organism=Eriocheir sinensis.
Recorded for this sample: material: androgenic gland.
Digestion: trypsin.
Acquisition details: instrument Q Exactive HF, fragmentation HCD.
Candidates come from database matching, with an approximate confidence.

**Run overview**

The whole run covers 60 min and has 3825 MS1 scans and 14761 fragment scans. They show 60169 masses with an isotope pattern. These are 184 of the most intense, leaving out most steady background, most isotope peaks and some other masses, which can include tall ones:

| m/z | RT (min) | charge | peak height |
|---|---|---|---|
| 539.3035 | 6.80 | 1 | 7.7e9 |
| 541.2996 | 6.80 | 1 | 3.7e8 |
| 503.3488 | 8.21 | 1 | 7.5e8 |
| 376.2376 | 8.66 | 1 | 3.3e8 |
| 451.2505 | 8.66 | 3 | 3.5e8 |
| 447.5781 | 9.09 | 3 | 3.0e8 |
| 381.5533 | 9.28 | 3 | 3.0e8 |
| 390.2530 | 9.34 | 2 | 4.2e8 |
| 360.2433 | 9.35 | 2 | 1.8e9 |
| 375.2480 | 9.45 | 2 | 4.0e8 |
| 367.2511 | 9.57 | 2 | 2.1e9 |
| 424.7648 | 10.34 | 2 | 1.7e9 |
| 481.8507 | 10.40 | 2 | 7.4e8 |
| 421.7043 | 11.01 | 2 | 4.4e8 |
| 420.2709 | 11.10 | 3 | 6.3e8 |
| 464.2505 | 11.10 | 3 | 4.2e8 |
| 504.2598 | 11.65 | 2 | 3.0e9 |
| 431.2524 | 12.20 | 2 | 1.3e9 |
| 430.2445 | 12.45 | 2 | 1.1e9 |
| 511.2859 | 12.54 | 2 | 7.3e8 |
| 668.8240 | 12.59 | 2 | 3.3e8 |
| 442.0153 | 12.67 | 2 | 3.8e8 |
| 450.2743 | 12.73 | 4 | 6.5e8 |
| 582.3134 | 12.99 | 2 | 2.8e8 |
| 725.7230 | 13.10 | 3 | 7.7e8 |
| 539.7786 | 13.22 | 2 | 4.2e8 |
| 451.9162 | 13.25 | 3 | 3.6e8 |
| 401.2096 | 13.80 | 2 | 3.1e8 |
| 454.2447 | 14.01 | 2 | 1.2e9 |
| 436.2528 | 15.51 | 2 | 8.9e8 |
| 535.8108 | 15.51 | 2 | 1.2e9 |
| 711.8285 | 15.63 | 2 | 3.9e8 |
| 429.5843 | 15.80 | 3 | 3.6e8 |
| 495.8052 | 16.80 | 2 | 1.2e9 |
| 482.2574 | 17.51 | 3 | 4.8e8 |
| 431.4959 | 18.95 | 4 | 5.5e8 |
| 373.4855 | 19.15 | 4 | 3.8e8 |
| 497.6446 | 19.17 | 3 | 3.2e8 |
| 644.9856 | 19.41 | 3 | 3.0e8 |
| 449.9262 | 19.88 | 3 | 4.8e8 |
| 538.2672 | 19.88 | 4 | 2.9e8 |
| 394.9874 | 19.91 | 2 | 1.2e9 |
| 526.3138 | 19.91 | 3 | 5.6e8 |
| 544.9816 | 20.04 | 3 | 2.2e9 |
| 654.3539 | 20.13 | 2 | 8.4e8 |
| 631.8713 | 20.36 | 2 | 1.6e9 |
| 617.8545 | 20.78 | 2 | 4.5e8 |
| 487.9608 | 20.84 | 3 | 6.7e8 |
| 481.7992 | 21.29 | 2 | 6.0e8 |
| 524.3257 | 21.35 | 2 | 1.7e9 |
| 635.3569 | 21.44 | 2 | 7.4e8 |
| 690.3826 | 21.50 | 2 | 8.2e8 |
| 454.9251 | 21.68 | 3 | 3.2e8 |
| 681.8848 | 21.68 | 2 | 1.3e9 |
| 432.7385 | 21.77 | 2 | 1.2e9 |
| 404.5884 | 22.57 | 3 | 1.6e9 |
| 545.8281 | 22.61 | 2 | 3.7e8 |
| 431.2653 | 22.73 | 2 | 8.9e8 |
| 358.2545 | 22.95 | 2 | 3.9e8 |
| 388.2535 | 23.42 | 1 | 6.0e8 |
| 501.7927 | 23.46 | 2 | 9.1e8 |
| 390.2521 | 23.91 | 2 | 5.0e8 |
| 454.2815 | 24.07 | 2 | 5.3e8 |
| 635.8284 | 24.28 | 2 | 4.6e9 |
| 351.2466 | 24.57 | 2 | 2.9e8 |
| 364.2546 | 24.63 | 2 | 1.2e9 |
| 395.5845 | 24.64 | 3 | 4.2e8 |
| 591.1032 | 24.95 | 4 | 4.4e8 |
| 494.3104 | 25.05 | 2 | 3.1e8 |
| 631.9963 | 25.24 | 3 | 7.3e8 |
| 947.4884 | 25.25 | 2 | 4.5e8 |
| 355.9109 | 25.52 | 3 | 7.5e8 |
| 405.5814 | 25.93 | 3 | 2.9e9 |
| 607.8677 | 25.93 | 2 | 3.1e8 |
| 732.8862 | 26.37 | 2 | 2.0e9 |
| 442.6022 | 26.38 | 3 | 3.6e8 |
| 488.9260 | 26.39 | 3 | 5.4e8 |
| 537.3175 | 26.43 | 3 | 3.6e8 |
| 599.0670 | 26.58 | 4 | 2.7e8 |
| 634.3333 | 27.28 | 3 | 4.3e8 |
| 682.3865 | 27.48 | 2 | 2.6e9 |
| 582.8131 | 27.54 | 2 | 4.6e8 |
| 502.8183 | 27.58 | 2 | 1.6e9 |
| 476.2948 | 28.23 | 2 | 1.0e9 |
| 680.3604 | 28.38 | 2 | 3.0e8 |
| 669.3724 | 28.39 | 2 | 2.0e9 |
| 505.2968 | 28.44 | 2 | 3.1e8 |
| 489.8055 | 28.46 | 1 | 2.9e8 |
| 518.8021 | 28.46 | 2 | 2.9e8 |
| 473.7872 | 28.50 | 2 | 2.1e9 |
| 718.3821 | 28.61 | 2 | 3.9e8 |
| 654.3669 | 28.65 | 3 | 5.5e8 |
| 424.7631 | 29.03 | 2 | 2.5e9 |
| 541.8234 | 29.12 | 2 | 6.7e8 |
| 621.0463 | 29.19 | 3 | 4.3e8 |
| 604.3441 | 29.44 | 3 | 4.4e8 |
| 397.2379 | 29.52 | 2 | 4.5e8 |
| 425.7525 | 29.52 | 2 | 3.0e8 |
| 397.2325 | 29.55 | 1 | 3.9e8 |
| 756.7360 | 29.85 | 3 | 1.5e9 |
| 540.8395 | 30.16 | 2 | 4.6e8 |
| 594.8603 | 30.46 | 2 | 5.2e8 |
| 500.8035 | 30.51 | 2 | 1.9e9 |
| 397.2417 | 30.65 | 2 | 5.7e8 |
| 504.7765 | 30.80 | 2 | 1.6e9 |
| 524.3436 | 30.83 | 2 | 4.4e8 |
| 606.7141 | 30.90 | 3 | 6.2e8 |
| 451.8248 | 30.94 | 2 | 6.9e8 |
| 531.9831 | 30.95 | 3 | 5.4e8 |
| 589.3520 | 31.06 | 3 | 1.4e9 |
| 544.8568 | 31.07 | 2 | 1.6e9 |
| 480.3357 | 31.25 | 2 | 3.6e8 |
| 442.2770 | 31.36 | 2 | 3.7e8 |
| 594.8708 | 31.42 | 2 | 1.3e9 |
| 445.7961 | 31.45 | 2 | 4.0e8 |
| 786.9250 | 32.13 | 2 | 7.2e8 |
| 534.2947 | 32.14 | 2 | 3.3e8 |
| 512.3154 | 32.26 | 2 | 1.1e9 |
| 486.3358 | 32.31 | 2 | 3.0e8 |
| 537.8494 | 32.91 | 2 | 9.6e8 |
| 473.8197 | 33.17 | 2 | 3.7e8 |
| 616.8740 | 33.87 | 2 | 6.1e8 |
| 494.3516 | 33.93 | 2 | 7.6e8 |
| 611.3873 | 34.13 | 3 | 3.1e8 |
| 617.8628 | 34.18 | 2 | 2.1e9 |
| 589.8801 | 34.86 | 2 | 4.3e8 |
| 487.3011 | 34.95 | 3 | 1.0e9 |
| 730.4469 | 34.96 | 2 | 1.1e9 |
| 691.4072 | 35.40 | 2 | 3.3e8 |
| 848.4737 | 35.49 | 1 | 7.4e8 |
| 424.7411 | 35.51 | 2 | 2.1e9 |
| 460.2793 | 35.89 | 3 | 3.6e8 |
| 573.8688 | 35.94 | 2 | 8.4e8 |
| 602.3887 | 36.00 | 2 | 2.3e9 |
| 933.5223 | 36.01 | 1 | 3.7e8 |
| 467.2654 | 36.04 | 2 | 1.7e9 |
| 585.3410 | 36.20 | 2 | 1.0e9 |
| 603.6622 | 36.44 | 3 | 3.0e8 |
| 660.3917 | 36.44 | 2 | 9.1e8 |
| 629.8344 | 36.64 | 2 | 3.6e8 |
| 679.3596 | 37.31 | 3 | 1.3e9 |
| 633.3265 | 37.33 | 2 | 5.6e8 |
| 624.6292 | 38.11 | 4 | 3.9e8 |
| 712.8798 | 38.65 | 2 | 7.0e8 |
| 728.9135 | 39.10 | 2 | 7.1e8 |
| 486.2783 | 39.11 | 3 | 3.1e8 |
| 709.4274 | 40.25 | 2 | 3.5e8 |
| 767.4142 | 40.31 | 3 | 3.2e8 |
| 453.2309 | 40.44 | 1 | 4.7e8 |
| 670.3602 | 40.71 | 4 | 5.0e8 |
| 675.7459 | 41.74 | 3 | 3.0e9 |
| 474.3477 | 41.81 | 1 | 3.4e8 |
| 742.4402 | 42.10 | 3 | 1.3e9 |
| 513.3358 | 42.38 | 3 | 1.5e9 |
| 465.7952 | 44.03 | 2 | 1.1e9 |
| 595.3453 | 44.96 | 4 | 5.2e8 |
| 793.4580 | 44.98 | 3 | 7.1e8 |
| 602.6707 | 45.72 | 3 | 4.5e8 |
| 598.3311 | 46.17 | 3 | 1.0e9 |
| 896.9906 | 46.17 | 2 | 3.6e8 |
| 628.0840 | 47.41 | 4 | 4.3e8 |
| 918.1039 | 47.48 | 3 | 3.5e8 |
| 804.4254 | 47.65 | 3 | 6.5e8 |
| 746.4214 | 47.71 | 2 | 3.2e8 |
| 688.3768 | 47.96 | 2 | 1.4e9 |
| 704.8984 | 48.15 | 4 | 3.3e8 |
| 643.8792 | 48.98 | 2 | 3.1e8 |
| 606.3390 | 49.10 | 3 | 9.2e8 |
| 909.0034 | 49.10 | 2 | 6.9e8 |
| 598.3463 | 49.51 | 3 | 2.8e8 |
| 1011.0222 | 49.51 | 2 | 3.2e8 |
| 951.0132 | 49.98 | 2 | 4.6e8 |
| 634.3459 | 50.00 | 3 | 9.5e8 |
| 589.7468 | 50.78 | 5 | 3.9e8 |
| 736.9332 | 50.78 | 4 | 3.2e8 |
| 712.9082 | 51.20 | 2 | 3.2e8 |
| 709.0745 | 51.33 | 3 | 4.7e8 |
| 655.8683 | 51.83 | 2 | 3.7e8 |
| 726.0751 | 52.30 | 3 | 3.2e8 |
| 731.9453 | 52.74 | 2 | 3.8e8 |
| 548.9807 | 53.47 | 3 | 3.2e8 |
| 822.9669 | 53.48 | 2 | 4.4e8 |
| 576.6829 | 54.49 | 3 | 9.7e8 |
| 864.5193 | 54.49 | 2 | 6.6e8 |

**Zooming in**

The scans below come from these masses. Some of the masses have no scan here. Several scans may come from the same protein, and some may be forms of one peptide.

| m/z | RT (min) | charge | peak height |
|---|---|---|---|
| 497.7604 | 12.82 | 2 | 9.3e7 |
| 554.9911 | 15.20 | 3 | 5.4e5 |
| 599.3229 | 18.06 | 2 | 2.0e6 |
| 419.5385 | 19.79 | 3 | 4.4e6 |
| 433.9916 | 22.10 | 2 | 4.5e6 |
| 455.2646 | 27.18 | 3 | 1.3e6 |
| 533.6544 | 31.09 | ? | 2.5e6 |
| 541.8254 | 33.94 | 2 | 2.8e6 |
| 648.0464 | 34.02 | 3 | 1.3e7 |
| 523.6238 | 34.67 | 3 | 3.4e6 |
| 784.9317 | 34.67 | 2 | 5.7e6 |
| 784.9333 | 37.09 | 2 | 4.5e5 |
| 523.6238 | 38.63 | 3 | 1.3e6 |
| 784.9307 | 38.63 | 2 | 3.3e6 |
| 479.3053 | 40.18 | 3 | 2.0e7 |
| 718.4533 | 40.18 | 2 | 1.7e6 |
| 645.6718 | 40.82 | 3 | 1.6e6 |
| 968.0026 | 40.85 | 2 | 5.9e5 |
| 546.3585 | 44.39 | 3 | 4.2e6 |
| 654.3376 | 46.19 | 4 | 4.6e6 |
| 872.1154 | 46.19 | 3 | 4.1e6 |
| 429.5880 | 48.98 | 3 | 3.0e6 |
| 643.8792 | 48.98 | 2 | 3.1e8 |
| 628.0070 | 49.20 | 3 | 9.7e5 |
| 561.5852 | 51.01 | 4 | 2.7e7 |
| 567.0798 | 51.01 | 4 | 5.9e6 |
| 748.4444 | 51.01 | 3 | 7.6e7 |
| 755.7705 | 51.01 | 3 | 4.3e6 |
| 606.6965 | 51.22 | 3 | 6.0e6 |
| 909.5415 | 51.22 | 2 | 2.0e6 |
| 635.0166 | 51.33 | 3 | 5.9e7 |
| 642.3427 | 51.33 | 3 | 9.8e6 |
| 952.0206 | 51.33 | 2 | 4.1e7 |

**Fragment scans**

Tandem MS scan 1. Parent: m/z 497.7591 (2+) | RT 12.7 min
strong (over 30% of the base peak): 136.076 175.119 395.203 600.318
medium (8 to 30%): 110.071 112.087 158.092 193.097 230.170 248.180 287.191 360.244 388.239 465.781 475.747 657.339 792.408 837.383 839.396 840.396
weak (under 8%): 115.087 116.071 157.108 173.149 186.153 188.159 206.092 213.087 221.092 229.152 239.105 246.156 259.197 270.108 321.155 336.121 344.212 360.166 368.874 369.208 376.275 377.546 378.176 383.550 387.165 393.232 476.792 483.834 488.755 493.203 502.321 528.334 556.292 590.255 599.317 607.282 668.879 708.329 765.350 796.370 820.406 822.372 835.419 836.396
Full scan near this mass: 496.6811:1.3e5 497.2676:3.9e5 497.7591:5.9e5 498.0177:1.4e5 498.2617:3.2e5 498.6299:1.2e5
Peptide matches:
1. (tmt)-GTPDGYR - 90%
Peak identities:
112.087 → imm(R-NH3)
136.076 → imm(Y)
157.108 → y1-H2O+
158.092 → y1-NH3+
175.119 → y1+
193.097 → GY-CO internal
213.087 → PD internal
221.092 → GY internal
230.170 → cleaved tag
259.197 → a1+
270.108 → PDG internal
287.191 → b1+
321.155 → y2-NH3+
336.121 → DGY internal
360.244 → a2+
378.176 → y3-NH3+
388.239 → b2+
395.203 → y3+
488.755 → p-H2O++
493.203 → y4-NH3+
590.255 → y5-NH3+
600.318 → b4+
607.282 → y5+
657.339 → b5+
708.329 → y6+
792.408 → a6+
820.406 → b6+

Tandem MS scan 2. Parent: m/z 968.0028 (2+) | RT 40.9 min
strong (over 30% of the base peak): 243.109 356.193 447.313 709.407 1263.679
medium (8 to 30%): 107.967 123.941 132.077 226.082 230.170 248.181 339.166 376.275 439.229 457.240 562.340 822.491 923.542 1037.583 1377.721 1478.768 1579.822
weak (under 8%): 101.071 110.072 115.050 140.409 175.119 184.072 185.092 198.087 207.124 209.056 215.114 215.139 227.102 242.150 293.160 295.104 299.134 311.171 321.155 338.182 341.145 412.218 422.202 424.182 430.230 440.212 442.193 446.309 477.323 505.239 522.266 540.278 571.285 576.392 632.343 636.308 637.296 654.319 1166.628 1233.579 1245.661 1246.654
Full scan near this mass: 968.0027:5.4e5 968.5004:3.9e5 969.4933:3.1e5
Peptide matches:
1. NQLTTNPENTIFDAK(tmt) - 99%
Peak identities:
101.071 → imm(Q)
215.114 → a2+
215.139 → LT internal
226.082 → b2-NH3+
227.102 → PE internal
230.170 → cleaved tag
242.150 → QL internal
243.109 → b2+
338.182 → b3-H2O+
339.166 → b3-NH3+
341.145 → NPE internal
356.193 → b3+
376.275 → y1+
430.230 → LTTN internal
439.229 → b4-H2O+
440.212 → b4-NH3+
442.193 → TNPE internal
447.313 → y2+
457.240 → b4+
540.278 → b5-H2O+
562.340 → y3+
632.343 → y9++
654.319 → b6-H2O+
709.407 → y4+
822.491 → y5+
923.542 → y6+
1037.583 → y7+
1166.628 → y8+
1245.661 → y9-H2O+
1246.654 → y9-NH3+
1263.679 → y9+
1377.721 → y10+
1478.768 → y11+
1579.822 → y12+

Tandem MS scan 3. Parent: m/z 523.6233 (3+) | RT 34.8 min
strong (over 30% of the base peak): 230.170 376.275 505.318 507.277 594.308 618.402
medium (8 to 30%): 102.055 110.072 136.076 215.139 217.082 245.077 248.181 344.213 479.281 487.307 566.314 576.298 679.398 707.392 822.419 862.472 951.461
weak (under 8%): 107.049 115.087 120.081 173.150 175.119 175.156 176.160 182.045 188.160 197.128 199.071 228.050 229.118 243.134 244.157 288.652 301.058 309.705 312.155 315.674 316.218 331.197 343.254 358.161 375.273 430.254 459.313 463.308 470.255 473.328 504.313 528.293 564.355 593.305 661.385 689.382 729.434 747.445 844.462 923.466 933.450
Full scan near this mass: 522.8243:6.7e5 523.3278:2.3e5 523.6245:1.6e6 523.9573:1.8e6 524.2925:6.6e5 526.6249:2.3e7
Peptide matches:
1. (tmt)-NYSIN(deam)ELEK(tmt) - 99%
Peak identities:
102.055 → imm(E)
136.076 → imm(Y)
215.139 → EL-CO internal
217.082 → N(deam)E-CO internal
229.118 → IN(deam) internal
230.170 → cleaved tag
243.134 → EL internal
244.157 → y2-H2O++
245.077 → N(deam)E internal
309.705 → y3++
316.218 → a1+
344.213 → b1+
358.161 → IN(deam)E internal
376.275 → y1+
479.281 → a2+
487.307 → y2-H2O+
505.318 → y2+
507.277 → b2+
566.314 → a3+
576.298 → b3-H2O+
594.308 → b3+
618.402 → y3+
679.398 → a4+
689.382 → b4-H2O+
707.392 → b4+
729.434 → y4-H2O+
747.445 → y4+
822.419 → b5+
844.462 → y5-H2O+
862.472 → y5+
923.466 → a6+
933.450 → b6-H2O+
951.461 → b6+

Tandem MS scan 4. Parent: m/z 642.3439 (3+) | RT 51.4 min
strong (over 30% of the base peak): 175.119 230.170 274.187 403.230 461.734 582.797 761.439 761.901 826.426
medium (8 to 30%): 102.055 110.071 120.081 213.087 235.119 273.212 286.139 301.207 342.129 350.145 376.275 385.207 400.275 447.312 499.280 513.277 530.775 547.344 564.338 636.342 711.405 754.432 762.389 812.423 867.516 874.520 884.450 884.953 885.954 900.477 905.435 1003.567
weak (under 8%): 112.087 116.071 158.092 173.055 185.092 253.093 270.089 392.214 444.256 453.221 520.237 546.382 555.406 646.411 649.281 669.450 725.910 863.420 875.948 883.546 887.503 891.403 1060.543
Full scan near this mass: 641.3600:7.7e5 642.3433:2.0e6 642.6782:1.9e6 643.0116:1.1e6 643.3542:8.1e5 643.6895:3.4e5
Peptide matches:
1. (tmt)-AVFVDLEPSVVDEVR and a sodium ion in place of a proton (+21.982 Da), position not fixed by the fragments - 90%
Peak identities:
102.055 → imm(E)
112.087 → imm(R-NH3)
120.081 → imm(F)
158.092 → y1-NH3+
175.119 → y1+
185.092 → PS internal
230.170 → cleaved tag
273.212 → a1+
274.187 → y2+
301.207 → b1+
400.275 → b2+
403.230 → y3+
547.344 → b3+
582.797 → y10++
636.342 → p-H2O+++
646.411 → b4+
761.439 → b5+
874.520 → b6+
900.477 → y8+

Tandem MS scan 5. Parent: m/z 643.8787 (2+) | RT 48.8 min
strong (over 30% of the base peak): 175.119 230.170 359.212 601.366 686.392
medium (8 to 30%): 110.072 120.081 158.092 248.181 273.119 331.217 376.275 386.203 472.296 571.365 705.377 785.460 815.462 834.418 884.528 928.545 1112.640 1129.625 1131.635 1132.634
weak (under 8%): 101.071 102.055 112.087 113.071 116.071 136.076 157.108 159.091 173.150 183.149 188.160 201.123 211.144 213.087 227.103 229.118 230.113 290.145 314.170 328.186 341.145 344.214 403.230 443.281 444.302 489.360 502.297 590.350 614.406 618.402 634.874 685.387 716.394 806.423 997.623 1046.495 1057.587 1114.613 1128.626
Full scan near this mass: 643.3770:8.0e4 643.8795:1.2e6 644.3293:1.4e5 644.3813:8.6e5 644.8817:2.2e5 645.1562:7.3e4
Peptide matches:
1. (tmt)-EIVDVVLDR - 99%
Peak identities:
102.055 → imm(E)
112.087 → imm(R-NH3)
157.108 → y1-H2O+
158.092 → y1-NH3+
175.119 → y1+
201.123 → LD-CO internal
229.118 → LD internal
230.170 → cleaved tag
273.119 → y2-NH3+
290.145 → y2+
314.170 → VDV internal
328.186 → IVD internal
331.217 → a1+
359.212 → b1+
386.203 → y3-NH3+
403.230 → y3+
444.302 → a2+
472.296 → b2+
502.297 → y4+
571.365 → b3+
601.366 → y5+
634.874 → p-H2O++
686.392 → b4+
716.394 → y6+
785.460 → b5+
815.462 → y7+
884.528 → b6+
928.545 → y8+
1112.640 → b8+

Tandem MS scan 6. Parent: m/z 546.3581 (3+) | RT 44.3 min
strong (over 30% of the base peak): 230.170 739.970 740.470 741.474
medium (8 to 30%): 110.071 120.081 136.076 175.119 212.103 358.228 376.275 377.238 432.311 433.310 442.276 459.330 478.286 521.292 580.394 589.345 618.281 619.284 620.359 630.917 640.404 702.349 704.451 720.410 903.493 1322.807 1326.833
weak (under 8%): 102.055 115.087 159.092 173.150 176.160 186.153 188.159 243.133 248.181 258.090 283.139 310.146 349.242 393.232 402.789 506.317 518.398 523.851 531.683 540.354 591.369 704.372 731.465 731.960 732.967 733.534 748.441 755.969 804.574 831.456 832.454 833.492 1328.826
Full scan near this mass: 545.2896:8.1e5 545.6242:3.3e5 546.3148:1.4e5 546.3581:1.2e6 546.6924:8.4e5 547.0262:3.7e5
Peptide matches:
1. (tmt)-FTLELAK(tmt)K(tmt) - 99%
Peak identities:
102.055 → imm(E)
120.081 → imm(F)
230.170 → cleaved tag
349.242 → a1+
376.275 → y1+
377.238 → b1+
402.789 → y3++
459.330 → y4++
478.286 → b2+
523.851 → y5++
540.354 → p-H2O+++
580.394 → y6++
591.369 → b3+
630.917 → y7++
720.410 → b4+
733.534 → y2+
804.574 → y3+
833.492 → b5+

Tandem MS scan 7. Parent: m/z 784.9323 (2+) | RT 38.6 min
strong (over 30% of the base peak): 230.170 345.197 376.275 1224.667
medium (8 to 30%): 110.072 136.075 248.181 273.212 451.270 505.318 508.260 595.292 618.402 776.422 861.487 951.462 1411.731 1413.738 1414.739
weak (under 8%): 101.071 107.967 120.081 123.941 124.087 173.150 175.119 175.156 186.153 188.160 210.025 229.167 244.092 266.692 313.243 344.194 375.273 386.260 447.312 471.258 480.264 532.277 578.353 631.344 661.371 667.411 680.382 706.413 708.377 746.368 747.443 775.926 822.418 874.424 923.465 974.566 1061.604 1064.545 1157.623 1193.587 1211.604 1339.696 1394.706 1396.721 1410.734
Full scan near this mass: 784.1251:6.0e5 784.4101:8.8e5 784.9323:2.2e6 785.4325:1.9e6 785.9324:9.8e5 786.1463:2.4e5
The same neutral mass as scan 3, at another charge, but 4 min later. A modification may sit on another residue here, which would move the fragments between the two sites. Recurring here: scan 3's b5+, b6+, y1+, y2+, y3+ and y4+.
Peptide matches:
1. (tmt)-N(deam)YSINELEK(tmt) - 99%
Peak identities:
136.075 → imm(Y)
230.170 → cleaved tag
244.092 → NE internal
345.197 → b1+
376.275 → y1+
480.264 → a2+
505.318 → y2+
508.260 → b2+
595.292 → b3+
618.402 → y3+
680.382 → a4+
708.377 → b4+
747.443 → y4+
775.926 → p-H2O++
776.422 → p-NH3++
822.418 → b5+
861.487 → y5+
923.465 → a6+
951.462 → b6+
974.566 → y6+
1061.604 → y7+
1064.545 → b7+
1193.587 → b8+
1224.667 → y8+

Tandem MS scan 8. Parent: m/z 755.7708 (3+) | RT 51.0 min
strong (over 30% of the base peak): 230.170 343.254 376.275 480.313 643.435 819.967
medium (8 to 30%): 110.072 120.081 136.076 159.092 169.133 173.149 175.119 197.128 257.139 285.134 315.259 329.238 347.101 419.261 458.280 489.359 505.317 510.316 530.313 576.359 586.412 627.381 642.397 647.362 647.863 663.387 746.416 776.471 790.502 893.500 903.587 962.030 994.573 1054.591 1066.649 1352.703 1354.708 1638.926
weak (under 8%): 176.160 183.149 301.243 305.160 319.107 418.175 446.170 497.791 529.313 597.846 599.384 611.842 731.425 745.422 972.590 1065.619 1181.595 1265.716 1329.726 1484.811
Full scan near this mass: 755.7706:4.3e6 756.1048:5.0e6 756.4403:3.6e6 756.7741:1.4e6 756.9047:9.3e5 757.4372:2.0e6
Peptide matches: unassigned

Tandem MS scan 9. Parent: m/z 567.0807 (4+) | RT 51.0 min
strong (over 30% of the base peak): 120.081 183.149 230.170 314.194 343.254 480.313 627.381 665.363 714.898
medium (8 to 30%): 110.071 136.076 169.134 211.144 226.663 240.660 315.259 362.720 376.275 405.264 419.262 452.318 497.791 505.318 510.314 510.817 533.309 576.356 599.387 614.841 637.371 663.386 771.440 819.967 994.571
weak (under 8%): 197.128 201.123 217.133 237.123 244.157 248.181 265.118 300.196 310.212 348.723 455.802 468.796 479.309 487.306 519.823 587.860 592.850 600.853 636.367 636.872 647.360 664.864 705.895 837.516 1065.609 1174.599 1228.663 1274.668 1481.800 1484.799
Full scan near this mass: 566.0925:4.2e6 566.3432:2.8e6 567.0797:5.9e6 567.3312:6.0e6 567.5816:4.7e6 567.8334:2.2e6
Peptide matches: none found

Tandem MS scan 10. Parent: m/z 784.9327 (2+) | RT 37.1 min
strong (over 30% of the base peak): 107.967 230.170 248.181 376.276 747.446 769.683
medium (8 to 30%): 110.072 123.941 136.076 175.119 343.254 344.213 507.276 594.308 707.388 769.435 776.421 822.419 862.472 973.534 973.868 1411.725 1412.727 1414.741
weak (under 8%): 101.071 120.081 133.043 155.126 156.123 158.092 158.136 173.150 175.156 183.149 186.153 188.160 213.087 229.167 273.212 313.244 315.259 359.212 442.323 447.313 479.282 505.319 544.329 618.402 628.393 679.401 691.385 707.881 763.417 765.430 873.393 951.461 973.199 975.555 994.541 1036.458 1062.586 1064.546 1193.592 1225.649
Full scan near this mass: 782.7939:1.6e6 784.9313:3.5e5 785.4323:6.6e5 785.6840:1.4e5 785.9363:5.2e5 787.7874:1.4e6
The same precursor as scan 7, but 2 min earlier. A modification may sit on another residue here, which would move the fragments between the two sites. Recurring here: that scan's b5+, b6+, b7+, b8+, y1+, y2+, y3+ and y4+.
Peptide matches:
1. (tmt)-NYSIN(deam)ELEK(tmt) - 99%
Peak identities:
136.076 → imm(Y)
230.170 → cleaved tag
344.213 → b1+
376.276 → y1+
479.282 → a2+
505.319 → y2+
507.276 → b2+
594.308 → b3+
618.402 → y3+
679.401 → a4+
707.388 → b4+
747.446 → y4+
776.421 → p-NH3++
822.419 → b5+
862.472 → y5+
951.461 → b6+
975.555 → y6+
1062.586 → y7+
1064.546 → b7+
1193.592 → b8+
1225.649 → y8+

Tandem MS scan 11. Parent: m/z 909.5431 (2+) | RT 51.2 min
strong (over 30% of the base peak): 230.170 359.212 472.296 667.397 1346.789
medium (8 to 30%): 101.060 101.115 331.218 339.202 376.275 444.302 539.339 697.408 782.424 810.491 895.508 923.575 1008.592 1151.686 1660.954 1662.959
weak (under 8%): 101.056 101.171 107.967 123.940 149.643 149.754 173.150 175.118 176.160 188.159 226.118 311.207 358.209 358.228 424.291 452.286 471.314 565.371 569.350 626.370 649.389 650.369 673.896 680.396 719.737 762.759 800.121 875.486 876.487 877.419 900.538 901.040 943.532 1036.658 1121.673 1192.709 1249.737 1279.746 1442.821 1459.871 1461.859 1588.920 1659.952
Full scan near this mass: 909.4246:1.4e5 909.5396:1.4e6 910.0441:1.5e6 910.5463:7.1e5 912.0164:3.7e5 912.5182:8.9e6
Peptide matches:
1. (tmt)-EIPGAIILDQYK(tmt) - 99%
Peak identities:
226.118 → PGA internal
230.170 → cleaved tag
331.218 → a1+
339.202 → IPGA internal
359.212 → b1+
376.275 → y1+
444.302 → a2+
452.286 → PGAII internal
472.296 → b2+
539.339 → y2+
565.371 → PGAIIL internal
569.350 → b3+
626.370 → b4+
649.389 → y3-H2O+
650.369 → y3-NH3+
667.397 → y3+
673.896 → y10++
697.408 → b5+
782.424 → y4+
810.491 → b6+
895.508 → y5+
900.538 → p-H2O++
901.040 → p-H2O++ 13C
923.575 → b7+
1008.592 → y6+
1036.658 → b8+
1121.673 → y7+
1151.686 → b9+
1192.709 → y8+
1249.737 → y9+
1279.746 → b10+
1346.789 → y10+
1442.821 → b11+
1459.871 → y11+

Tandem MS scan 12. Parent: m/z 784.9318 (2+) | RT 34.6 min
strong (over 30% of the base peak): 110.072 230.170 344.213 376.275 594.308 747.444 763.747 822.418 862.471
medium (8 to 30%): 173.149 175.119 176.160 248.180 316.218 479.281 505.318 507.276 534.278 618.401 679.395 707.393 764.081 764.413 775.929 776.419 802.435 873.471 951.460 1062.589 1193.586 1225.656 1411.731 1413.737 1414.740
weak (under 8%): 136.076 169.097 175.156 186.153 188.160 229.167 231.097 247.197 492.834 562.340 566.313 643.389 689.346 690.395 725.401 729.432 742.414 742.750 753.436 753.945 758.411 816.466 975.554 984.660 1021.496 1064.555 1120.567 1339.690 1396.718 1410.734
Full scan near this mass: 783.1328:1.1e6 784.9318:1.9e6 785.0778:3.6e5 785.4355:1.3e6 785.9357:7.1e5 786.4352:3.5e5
Same neutral mass as scan 3, in a different charge state and at about the same time. The peaks in common include that scan's b4+, b5+, b6+, y1+, y2+, y3+, y4+ and y5+.
Peptide matches:
1. (tmt)-NYSIN(deam)ELEK(tmt) - 99%
Peak identities:
136.076 → imm(Y)
230.170 → cleaved tag
316.218 → a1+
344.213 → b1+
376.275 → y1+
479.281 → a2+
505.318 → y2+
507.276 → b2+
566.313 → a3+
594.308 → b3+
618.401 → y3+
679.395 → a4+
707.393 → b4+
729.432 → y4-H2O+
747.444 → y4+
775.929 → p-H2O++
776.419 → p-NH3++
822.418 → b5+
862.471 → y5+
951.460 → b6+
975.554 → y6+
1062.589 → y7+
1193.586 → b8+
1225.656 → y8+

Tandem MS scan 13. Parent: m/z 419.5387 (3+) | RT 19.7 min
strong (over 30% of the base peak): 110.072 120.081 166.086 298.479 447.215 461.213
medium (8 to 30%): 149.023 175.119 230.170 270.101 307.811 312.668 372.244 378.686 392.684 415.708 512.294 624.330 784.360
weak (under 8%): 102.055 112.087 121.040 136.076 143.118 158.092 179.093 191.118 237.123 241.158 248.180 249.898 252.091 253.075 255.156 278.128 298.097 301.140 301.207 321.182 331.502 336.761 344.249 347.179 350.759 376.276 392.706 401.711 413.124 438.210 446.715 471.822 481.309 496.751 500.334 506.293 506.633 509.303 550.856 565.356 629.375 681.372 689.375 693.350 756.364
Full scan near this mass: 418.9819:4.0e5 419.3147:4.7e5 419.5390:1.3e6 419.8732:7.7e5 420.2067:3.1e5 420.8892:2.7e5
Peptide matches:
1. (tmt)-AAHDC(cam)HVAF - 99%
Peak identities:
110.072 → imm(H)
120.081 → imm(F)
166.086 → y1+
230.170 → cleaved tag
237.123 → y2+
255.156 → b3++
270.101 → C(cam)H-CO internal
298.097 → C(cam)H internal
301.207 → b1+
312.668 → b4++
344.249 → a2+
372.244 → b2+
392.684 → b5++
413.124 → HDC(cam) internal
461.213 → b6++
481.309 → a3+
509.303 → b3+
624.330 → b4+
756.364 → a5+
784.360 → b5+

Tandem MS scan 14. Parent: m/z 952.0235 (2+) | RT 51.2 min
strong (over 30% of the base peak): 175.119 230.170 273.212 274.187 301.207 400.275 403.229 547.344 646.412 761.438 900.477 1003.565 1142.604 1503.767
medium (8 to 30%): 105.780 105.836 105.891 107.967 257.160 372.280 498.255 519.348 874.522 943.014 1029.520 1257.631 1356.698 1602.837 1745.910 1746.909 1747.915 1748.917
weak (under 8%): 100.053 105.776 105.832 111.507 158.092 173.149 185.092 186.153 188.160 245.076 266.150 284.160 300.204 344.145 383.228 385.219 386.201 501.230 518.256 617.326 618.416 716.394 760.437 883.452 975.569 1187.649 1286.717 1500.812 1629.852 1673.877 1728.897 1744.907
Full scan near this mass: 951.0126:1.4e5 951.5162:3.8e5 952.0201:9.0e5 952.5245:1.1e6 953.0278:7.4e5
Compared with scan 4, this peptide measures about 21.98 Da lighter. Recurring here: that scan's b3+, b4+, b5+, b6+, y1+, y2+, y3+ and y8+.
Peptide matches:
1. (tmt)-AVFVDLEPSVVDEVR - 99%
Peak identities:
158.092 → y1-NH3+
175.119 → y1+
185.092 → PS internal
230.170 → cleaved tag
245.076 → DE internal
257.160 → y2-NH3+
266.150 → PSV-H2O internal
273.212 → a1+
274.187 → y2+
284.160 → PSV internal
301.207 → b1+
344.145 → VDE internal
372.280 → a2+
383.228 → PSVV internal
385.219 → y3-H2O+
386.201 → y3-NH3+
400.275 → b2+
403.229 → y3+
498.255 → PSVVD internal
501.230 → y4-NH3+
518.256 → y4+
519.348 → a3+
547.344 → b3+
617.326 → y5+
618.416 → a4+
646.412 → b4+
716.394 → y6+
761.438 → b5+
874.522 → b6+
883.452 → y8-NH3+
900.477 → y8+
943.014 → p-H2O++
975.569 → a7+
1003.565 → b7+
1029.520 → y9+
1142.604 → y10+
1187.649 → b9+
1257.631 → y11+
1286.717 → b10+
1356.698 → y12+
1500.812 → b12+
1503.767 → y13+
1602.837 → y14+
1629.852 → b13+

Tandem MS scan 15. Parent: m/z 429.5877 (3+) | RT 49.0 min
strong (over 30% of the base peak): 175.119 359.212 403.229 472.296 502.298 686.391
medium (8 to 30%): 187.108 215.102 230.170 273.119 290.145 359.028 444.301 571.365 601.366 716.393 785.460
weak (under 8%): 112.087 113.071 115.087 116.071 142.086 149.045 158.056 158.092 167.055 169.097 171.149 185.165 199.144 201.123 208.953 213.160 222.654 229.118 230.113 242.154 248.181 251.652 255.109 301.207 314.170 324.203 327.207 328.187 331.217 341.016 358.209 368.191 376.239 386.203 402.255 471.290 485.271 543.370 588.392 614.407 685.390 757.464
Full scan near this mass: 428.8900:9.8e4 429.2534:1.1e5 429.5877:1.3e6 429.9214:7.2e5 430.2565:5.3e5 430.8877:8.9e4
The same neutral mass as scan 5, at another charge and at about the same time. Shared peaks include that scan's b4+, b5+, y1+, y2+, y3+, y4+, y5+ and y6+.
Peptide matches:
1. (tmt)-EIVDVVLDR - 99%
Peak identities:
112.087 → imm(R-NH3)
158.092 → y1-NH3+
171.149 → VV-CO internal
175.119 → y1+
185.165 → IV-CO internal
187.108 → VD-CO internal
199.144 → VV internal
201.123 → LD-CO internal
213.160 → IV internal
215.102 → VD internal
229.118 → LD internal
230.170 → cleaved tag
251.652 → y4++
273.119 → y2-NH3+
290.145 → y2+
314.170 → VDV internal
328.187 → IVD internal
331.217 → a1+
359.212 → b1+
386.203 → y3-NH3+
403.229 → y3+
444.301 → a2+
472.296 → b2+
485.271 → y4-NH3+
502.298 → y4+
543.370 → a3+
571.365 → b3+
601.366 → y5+
686.391 → b4+
716.393 → y6+
757.464 → a5+
785.460 → b5+

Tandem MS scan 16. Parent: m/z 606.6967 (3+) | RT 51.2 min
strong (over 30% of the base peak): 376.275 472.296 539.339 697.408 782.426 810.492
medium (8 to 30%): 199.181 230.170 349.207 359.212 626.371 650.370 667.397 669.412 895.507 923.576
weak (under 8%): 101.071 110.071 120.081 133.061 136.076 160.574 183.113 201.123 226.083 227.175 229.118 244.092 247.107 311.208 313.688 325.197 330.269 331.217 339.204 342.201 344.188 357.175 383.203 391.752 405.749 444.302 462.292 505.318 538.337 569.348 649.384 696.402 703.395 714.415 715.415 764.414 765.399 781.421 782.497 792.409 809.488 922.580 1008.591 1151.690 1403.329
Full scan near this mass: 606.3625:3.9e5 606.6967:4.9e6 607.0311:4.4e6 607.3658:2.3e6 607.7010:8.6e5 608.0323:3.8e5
The same neutral mass as scan 11, in a different charge state and at about the same time. The peaks in common include scan 11's b7+, b9+, y1+, y2+, y3+, y4+, y5+ and y6+.
Peptide matches:
1. (tmt)-EIPGAIILDQYK(tmt) - 99%
Peak identities:
101.071 → imm(Q)
136.076 → imm(Y)
199.181 → II-CO internal
201.123 → LD-CO internal
227.175 → II internal
229.118 → LD internal
230.170 → cleaved tag
244.092 → DQ internal
331.217 → a1+
339.204 → IPGA internal
342.201 → ILD internal
357.175 → LDQ internal
359.212 → b1+
376.275 → y1+
383.203 → y4-NH3++
444.302 → a2+
472.296 → b2+
539.339 → y2+
569.348 → b3+
626.371 → b4+
649.384 → y3-H2O+
650.370 → y3-NH3+
667.397 → y3+
669.412 → a5+
697.408 → b5+
764.414 → y4-H2O+
765.399 → y4-NH3+
782.426 → y4+
782.497 → a6+
810.492 → b6+
895.507 → y5+
923.576 → b7+
1008.591 → y6+
1151.690 → b9+

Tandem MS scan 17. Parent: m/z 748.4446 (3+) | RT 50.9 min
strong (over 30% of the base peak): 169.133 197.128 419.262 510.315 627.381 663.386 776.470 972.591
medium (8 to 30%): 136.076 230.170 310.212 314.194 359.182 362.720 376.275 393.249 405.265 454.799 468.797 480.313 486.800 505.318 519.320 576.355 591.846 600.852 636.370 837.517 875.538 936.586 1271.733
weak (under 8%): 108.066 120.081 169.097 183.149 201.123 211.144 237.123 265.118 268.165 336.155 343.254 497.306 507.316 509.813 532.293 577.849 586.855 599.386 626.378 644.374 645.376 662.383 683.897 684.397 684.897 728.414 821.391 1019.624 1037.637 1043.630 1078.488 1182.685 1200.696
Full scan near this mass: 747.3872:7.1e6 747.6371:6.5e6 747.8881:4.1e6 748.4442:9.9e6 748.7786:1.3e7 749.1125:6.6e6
Peptide matches:
1. (tmt)-IHFPLVTYAPVISAEK(tmt) - 99%
Peak identities:
120.081 → imm(F)
136.076 → imm(Y)
169.097 → AP internal
169.133 → PV-CO internal
183.149 → PL-CO internal
197.128 → PV internal
201.123 → VT internal
211.144 → PL internal
230.170 → cleaved tag
237.123 → TY-CO internal
265.118 → TY internal
268.165 → APV internal
310.212 → PLV internal
314.194 → b3++
336.155 → TYA internal
343.254 → b1+
362.720 → b4++
376.275 → y1+
419.262 → b5++
468.797 → b6++
480.313 → b2+
486.800 → y7++
505.318 → y2+
510.315 → b7-H2O++
519.320 → b7++
576.355 → y3+
591.846 → b8-H2O++
599.386 → a3+
600.852 → b8++
627.381 → b3+
636.370 → b9++
645.376 → y4-H2O+
663.386 → y4+
684.897 → b10++
776.470 → y5+
837.517 → b5+
875.538 → y6+
936.586 → b6+
972.591 → y7+
1019.624 → b7-H2O+
1037.637 → b7+
1043.630 → y8+
1182.685 → b8-H2O+
1200.696 → b8+
1271.733 → b9+

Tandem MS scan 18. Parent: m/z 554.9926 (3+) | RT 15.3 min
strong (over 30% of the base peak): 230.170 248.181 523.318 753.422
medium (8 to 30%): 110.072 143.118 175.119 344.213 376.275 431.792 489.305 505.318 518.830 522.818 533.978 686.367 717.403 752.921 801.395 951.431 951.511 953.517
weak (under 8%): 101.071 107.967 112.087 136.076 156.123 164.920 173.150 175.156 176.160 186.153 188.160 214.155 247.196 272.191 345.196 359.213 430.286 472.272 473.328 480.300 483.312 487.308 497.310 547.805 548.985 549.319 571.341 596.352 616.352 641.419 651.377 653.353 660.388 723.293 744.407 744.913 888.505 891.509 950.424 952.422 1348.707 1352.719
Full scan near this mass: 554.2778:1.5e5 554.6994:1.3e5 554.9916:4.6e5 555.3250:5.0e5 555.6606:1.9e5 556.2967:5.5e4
Peptide matches:
1. (tmt)-NQVN(deam)DK(tmt)EK(tmt) - 99%
Peak identities:
101.071 → imm(Q)
230.170 → cleaved tag
344.213 → b1+
376.275 → y1+
431.792 → y3++
472.272 → b2+
480.300 → y4-H2O++
487.308 → y2-H2O+
489.305 → y4++
505.318 → y2+
548.985 → p-H2O+++
549.319 → p-NH3+++
571.341 → b3+
596.352 → y6++
651.377 → y7-H2O++
660.388 → y7++
686.367 → b4+
801.395 → b5+

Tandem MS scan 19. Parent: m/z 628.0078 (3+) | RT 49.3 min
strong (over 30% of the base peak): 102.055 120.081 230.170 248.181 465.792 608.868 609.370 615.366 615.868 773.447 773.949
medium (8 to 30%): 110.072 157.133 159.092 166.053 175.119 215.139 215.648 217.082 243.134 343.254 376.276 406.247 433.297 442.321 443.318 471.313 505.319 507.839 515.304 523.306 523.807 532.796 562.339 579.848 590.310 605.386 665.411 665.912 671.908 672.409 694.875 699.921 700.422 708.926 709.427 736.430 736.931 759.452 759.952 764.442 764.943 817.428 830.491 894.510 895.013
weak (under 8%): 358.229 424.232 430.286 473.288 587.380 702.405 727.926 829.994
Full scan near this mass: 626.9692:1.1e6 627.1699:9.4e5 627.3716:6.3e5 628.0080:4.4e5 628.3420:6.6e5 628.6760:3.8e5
Peptide matches:
1. (tmt)-IMLN(deam)DASFLTDVRR isolated at M+1 - 35%
2. anything else - 65%
Peak identities:
120.081 → imm(F)
175.119 → y1+
215.648 → y3++
230.170 → cleaved tag
343.254 → b1+
430.286 → y3+
532.796 → y9++
587.380 → b3+
590.310 → y10++
702.405 → b4+
759.452 → y6+
817.428 → b5+

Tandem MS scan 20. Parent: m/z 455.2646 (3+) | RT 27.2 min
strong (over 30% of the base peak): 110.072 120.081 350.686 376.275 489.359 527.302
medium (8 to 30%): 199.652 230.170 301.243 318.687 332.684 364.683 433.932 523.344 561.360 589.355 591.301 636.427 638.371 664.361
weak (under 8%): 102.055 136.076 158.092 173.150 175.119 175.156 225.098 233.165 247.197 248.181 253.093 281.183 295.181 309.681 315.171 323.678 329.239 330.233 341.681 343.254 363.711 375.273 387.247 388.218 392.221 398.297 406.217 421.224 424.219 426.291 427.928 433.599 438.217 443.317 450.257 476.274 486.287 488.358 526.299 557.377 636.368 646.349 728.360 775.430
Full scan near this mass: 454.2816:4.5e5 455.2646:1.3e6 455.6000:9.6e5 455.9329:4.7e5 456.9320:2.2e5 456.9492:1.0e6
Peptide matches:
1. (tmt)-VM(ox)DHFIK(tmt) - 98%
Peak identities:
110.072 → imm(H)
120.081 → imm(F)
225.098 → DH-CO internal
230.170 → cleaved tag
253.093 → DH internal
301.243 → a1+
329.239 → b1+
364.683 → b4++
376.275 → y1+
387.247 → y4++
433.932 → p-CH4SO+++
438.217 → b5++
476.274 → b2+
489.359 → y2+
527.302 → b3-CH4SO+
591.301 → b3+
636.427 → y3+
664.361 → b4-CH4SO+
728.360 → b4+

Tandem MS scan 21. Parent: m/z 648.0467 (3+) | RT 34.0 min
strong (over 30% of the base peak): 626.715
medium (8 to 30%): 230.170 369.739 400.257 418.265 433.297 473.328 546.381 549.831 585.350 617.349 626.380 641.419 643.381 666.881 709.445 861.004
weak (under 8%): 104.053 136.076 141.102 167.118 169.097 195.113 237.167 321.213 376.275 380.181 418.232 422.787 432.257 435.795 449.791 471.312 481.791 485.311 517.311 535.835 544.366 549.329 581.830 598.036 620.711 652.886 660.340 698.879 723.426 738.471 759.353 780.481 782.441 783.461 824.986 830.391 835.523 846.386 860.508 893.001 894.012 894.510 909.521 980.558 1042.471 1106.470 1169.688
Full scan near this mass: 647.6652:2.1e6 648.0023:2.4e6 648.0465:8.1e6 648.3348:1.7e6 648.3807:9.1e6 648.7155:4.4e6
Peptide matches:
1. (tmt)-M(ox)K(tmt)EVAEAYLGK(tmt) - 99%
Peak identities:
104.053 → imm(M)
136.076 → imm(Y)
230.170 → cleaved tag
376.275 → y1+
432.257 → b3++
433.297 → y2+
481.791 → b4++
517.311 → b5++
546.381 → y3+
581.830 → b6++
617.349 → b7++
626.715 → p-CH4SO+++
698.879 → b8++
709.445 → y4+
780.481 → y5+
783.461 → y10++
909.521 → y6+
980.558 → y7+
1169.688 → b7-CH4SO+

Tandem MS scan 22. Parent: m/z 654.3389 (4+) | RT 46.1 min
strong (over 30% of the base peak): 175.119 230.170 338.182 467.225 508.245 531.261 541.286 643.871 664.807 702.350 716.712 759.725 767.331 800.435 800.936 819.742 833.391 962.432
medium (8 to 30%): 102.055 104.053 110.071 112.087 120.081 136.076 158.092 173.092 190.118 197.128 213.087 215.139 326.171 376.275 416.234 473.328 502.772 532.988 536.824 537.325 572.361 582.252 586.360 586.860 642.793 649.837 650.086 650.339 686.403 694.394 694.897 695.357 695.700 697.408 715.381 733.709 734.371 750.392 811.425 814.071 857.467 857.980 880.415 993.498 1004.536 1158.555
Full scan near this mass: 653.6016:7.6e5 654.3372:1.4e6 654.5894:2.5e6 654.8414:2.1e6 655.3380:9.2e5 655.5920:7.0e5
Peptide matches:
1. (tmt)-ADDLAK(tmt)VDTPDILNADEYR + a sodium ion in place of a proton (+21.982 Da) (site open) - 90%
Peak identities:
102.055 → imm(E)
112.087 → imm(R-NH3)
136.076 → imm(Y)
158.092 → y1-NH3+
175.119 → y1+
230.170 → cleaved tag
338.182 → y2+
416.234 → b2+
467.225 → y3+
531.261 → b3+
536.824 → b6++
537.325 → b6++ 13C
572.361 → K(tmt)VD internal
582.252 → y4+
586.360 → b7++
586.860 → b7++ 13C
643.871 → b8++
649.837 → p-H2O++++
650.086 → p-NH3++++
650.339 → p-NH3++++ 13C
664.807 → y11++
694.394 → b9++
694.897 → b9++ 13C
715.381 → b5+
733.709 → y17+++
767.331 → y6+
811.425 → b11++
880.415 → y7+
993.498 → y8+

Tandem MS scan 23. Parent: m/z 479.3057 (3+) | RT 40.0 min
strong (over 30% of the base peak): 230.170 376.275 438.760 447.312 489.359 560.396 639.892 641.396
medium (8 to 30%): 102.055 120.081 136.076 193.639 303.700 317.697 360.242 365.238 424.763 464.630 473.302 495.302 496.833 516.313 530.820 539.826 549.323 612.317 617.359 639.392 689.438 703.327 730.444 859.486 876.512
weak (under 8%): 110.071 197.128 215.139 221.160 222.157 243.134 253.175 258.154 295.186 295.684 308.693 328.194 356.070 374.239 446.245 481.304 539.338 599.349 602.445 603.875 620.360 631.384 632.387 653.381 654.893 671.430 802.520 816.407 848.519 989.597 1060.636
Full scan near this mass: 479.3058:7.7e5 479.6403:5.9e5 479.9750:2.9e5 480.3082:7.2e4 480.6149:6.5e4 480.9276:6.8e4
Peptide matches:
1. (tmt)-RFTLELAK(tmt) - 99%
Peak identities:
102.055 → imm(E)
120.081 → imm(F)
193.639 → b1++
197.128 → TL-H2O internal
215.139 → TL internal
230.170 → cleaved tag
243.134 → LE internal
308.693 → b3-H2O++
317.697 → b3++
365.238 → b4-H2O++
374.239 → b4++
376.275 → y1+
438.760 → b5++
447.312 → y2+
473.302 → p-H2O+++
495.302 → b6++
516.313 → b2-NH3+
530.820 → b7++
560.396 → y3+
617.359 → b3-NH3+
671.430 → y4-H2O+
689.438 → y4+
730.444 → b4-NH3+
802.520 → y5+
848.519 → a5+
859.486 → b5-NH3+
876.512 → b5+
989.597 → b6+
1060.636 → b7+

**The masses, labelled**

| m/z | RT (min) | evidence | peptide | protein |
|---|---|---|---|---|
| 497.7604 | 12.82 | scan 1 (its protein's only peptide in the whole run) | (tmt)-GTPDGYR | Catalase (I6LKQ4) (rests on one peptide) |
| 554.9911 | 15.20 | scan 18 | (tmt)-NQVN(deam)DK(tmt)EK(tmt) | HSP70 |
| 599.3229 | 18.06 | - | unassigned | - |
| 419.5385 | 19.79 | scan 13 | (tmt)-AAHDC(cam)HVAF | FAMeT |
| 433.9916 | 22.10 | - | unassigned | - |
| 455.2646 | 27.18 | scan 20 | (tmt)-VM(ox)DHFIK(tmt) | HSP70 |
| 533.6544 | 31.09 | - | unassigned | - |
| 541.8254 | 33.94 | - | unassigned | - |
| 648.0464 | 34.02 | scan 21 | (tmt)-M(ox)K(tmt)EVAEAYLGK(tmt) | HSP70 |
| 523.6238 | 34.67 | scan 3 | (tmt)-NYSIN(deam)ELEK(tmt) | glutamate dehydrogenase [NAD(P)(+)] (G3M5H4) |
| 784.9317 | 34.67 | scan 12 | (tmt)-NYSIN(deam)ELEK(tmt) | glutamate dehydrogenase [NAD(P)(+)] (G3M5H4) |
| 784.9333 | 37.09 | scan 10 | (tmt)-NYSIN(deam)ELEK(tmt) | glutamate dehydrogenase [NAD(P)(+)] (G3M5H4) |
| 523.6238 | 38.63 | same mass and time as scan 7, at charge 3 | (tmt)-N(deam)YSINELEK(tmt) | glutamate dehydrogenase [NAD(P)(+)] (G3M5H4) |
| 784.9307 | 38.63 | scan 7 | (tmt)-N(deam)YSINELEK(tmt) | glutamate dehydrogenase [NAD(P)(+)] (G3M5H4) |
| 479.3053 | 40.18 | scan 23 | (tmt)-RFTLELAK(tmt) | glutamate dehydrogenase [NAD(P)(+)] (G3M5H4) |
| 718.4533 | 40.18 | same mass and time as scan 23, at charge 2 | (tmt)-RFTLELAK(tmt) | glutamate dehydrogenase [NAD(P)(+)] (G3M5H4) |
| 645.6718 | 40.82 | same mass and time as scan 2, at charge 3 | NQLTTNPENTIFDAK(tmt) | HSP70 |
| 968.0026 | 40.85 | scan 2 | NQLTTNPENTIFDAK(tmt) | HSP70 |
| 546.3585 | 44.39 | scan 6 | (tmt)-FTLELAK(tmt)K(tmt) | glutamate dehydrogenase [NAD(P)(+)] (G3M5H4) |
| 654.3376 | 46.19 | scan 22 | (tmt)-ADDLAK(tmt)VDTPDILNADEYR and a sodium ion in place of a proton (+21.982 Da), position not fixed by the fragments | FAMeT |
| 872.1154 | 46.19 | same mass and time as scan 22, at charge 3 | (tmt)-ADDLAK(tmt)VDTPDILNADEYR, carrying a sodium ion in place of a proton (+21.982 Da) at an undetermined site | FAMeT |
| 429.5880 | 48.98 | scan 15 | (tmt)-EIVDVVLDR | a variant or close relative of TUBA |
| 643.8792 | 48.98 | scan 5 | (tmt)-EIVDVVLDR | a variant or close relative of TUBA |
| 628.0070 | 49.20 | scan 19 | (tmt)-IMLN(deam)DASFLTDVRR isolated at M+1 (only a guess) | TEP1-F (D7NQT0), if the peptide is right |
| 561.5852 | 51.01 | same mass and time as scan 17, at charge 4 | (tmt)-IHFPLVTYAPVISAEK(tmt) | TUBA |
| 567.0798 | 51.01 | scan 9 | unassigned | - |
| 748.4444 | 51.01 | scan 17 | (tmt)-IHFPLVTYAPVISAEK(tmt) | TUBA |
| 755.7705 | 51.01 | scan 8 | unassigned | - |
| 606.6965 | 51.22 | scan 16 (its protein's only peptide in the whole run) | (tmt)-EIPGAIILDQYK(tmt) | Cystathionine beta-synthase (A0AAU7YU58) (rests on one peptide) |
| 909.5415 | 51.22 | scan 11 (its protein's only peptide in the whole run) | (tmt)-EIPGAIILDQYK(tmt) | Cystathionine beta-synthase (A0AAU7YU58) (rests on one peptide) |
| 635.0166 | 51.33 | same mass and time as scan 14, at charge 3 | (tmt)-AVFVDLEPSVVDEVR | a variant or close relative of TUBA |
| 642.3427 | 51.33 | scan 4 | (tmt)-AVFVDLEPSVVDEVR with a sodium ion in place of a proton (+21.982 Da); the site is not settled | a variant or close relative of TUBA |
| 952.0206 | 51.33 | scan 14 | (tmt)-AVFVDLEPSVVDEVR | a variant or close relative of TUBA |

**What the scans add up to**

- Scans 2, 18, 20 and 21: 4 peptides of Heat shock protein 70 (HSP70, A0AAF0Z394, Eriocheir sinensis). These scans cover residues 82-96, 152-162, 261-267 and 573-580 of its 654 residues.
- Scans 3, 6, 7, 10, 12 and 23: 3 peptides of glutamate dehydrogenase [NAD(P)(+)] (G3M5H4, Eriocheir sinensis). These scans cover residues 197-205 and 209-217 of its 564 residues.
- Scans 4, 5, 14, 15 and 17: 3 peptides of Tubulin alpha chain (TUBA, A0A1L1WPD3, Eriocheir sinensis) or of its close relatives.
- Scans 13 and 22: 2 peptides of Farnesoic acid O-methyltransferase (FAMeT, D0ENM5, Eriocheir sinensis). These scans cover residues 33-41 and 71-89 of its 276 residues.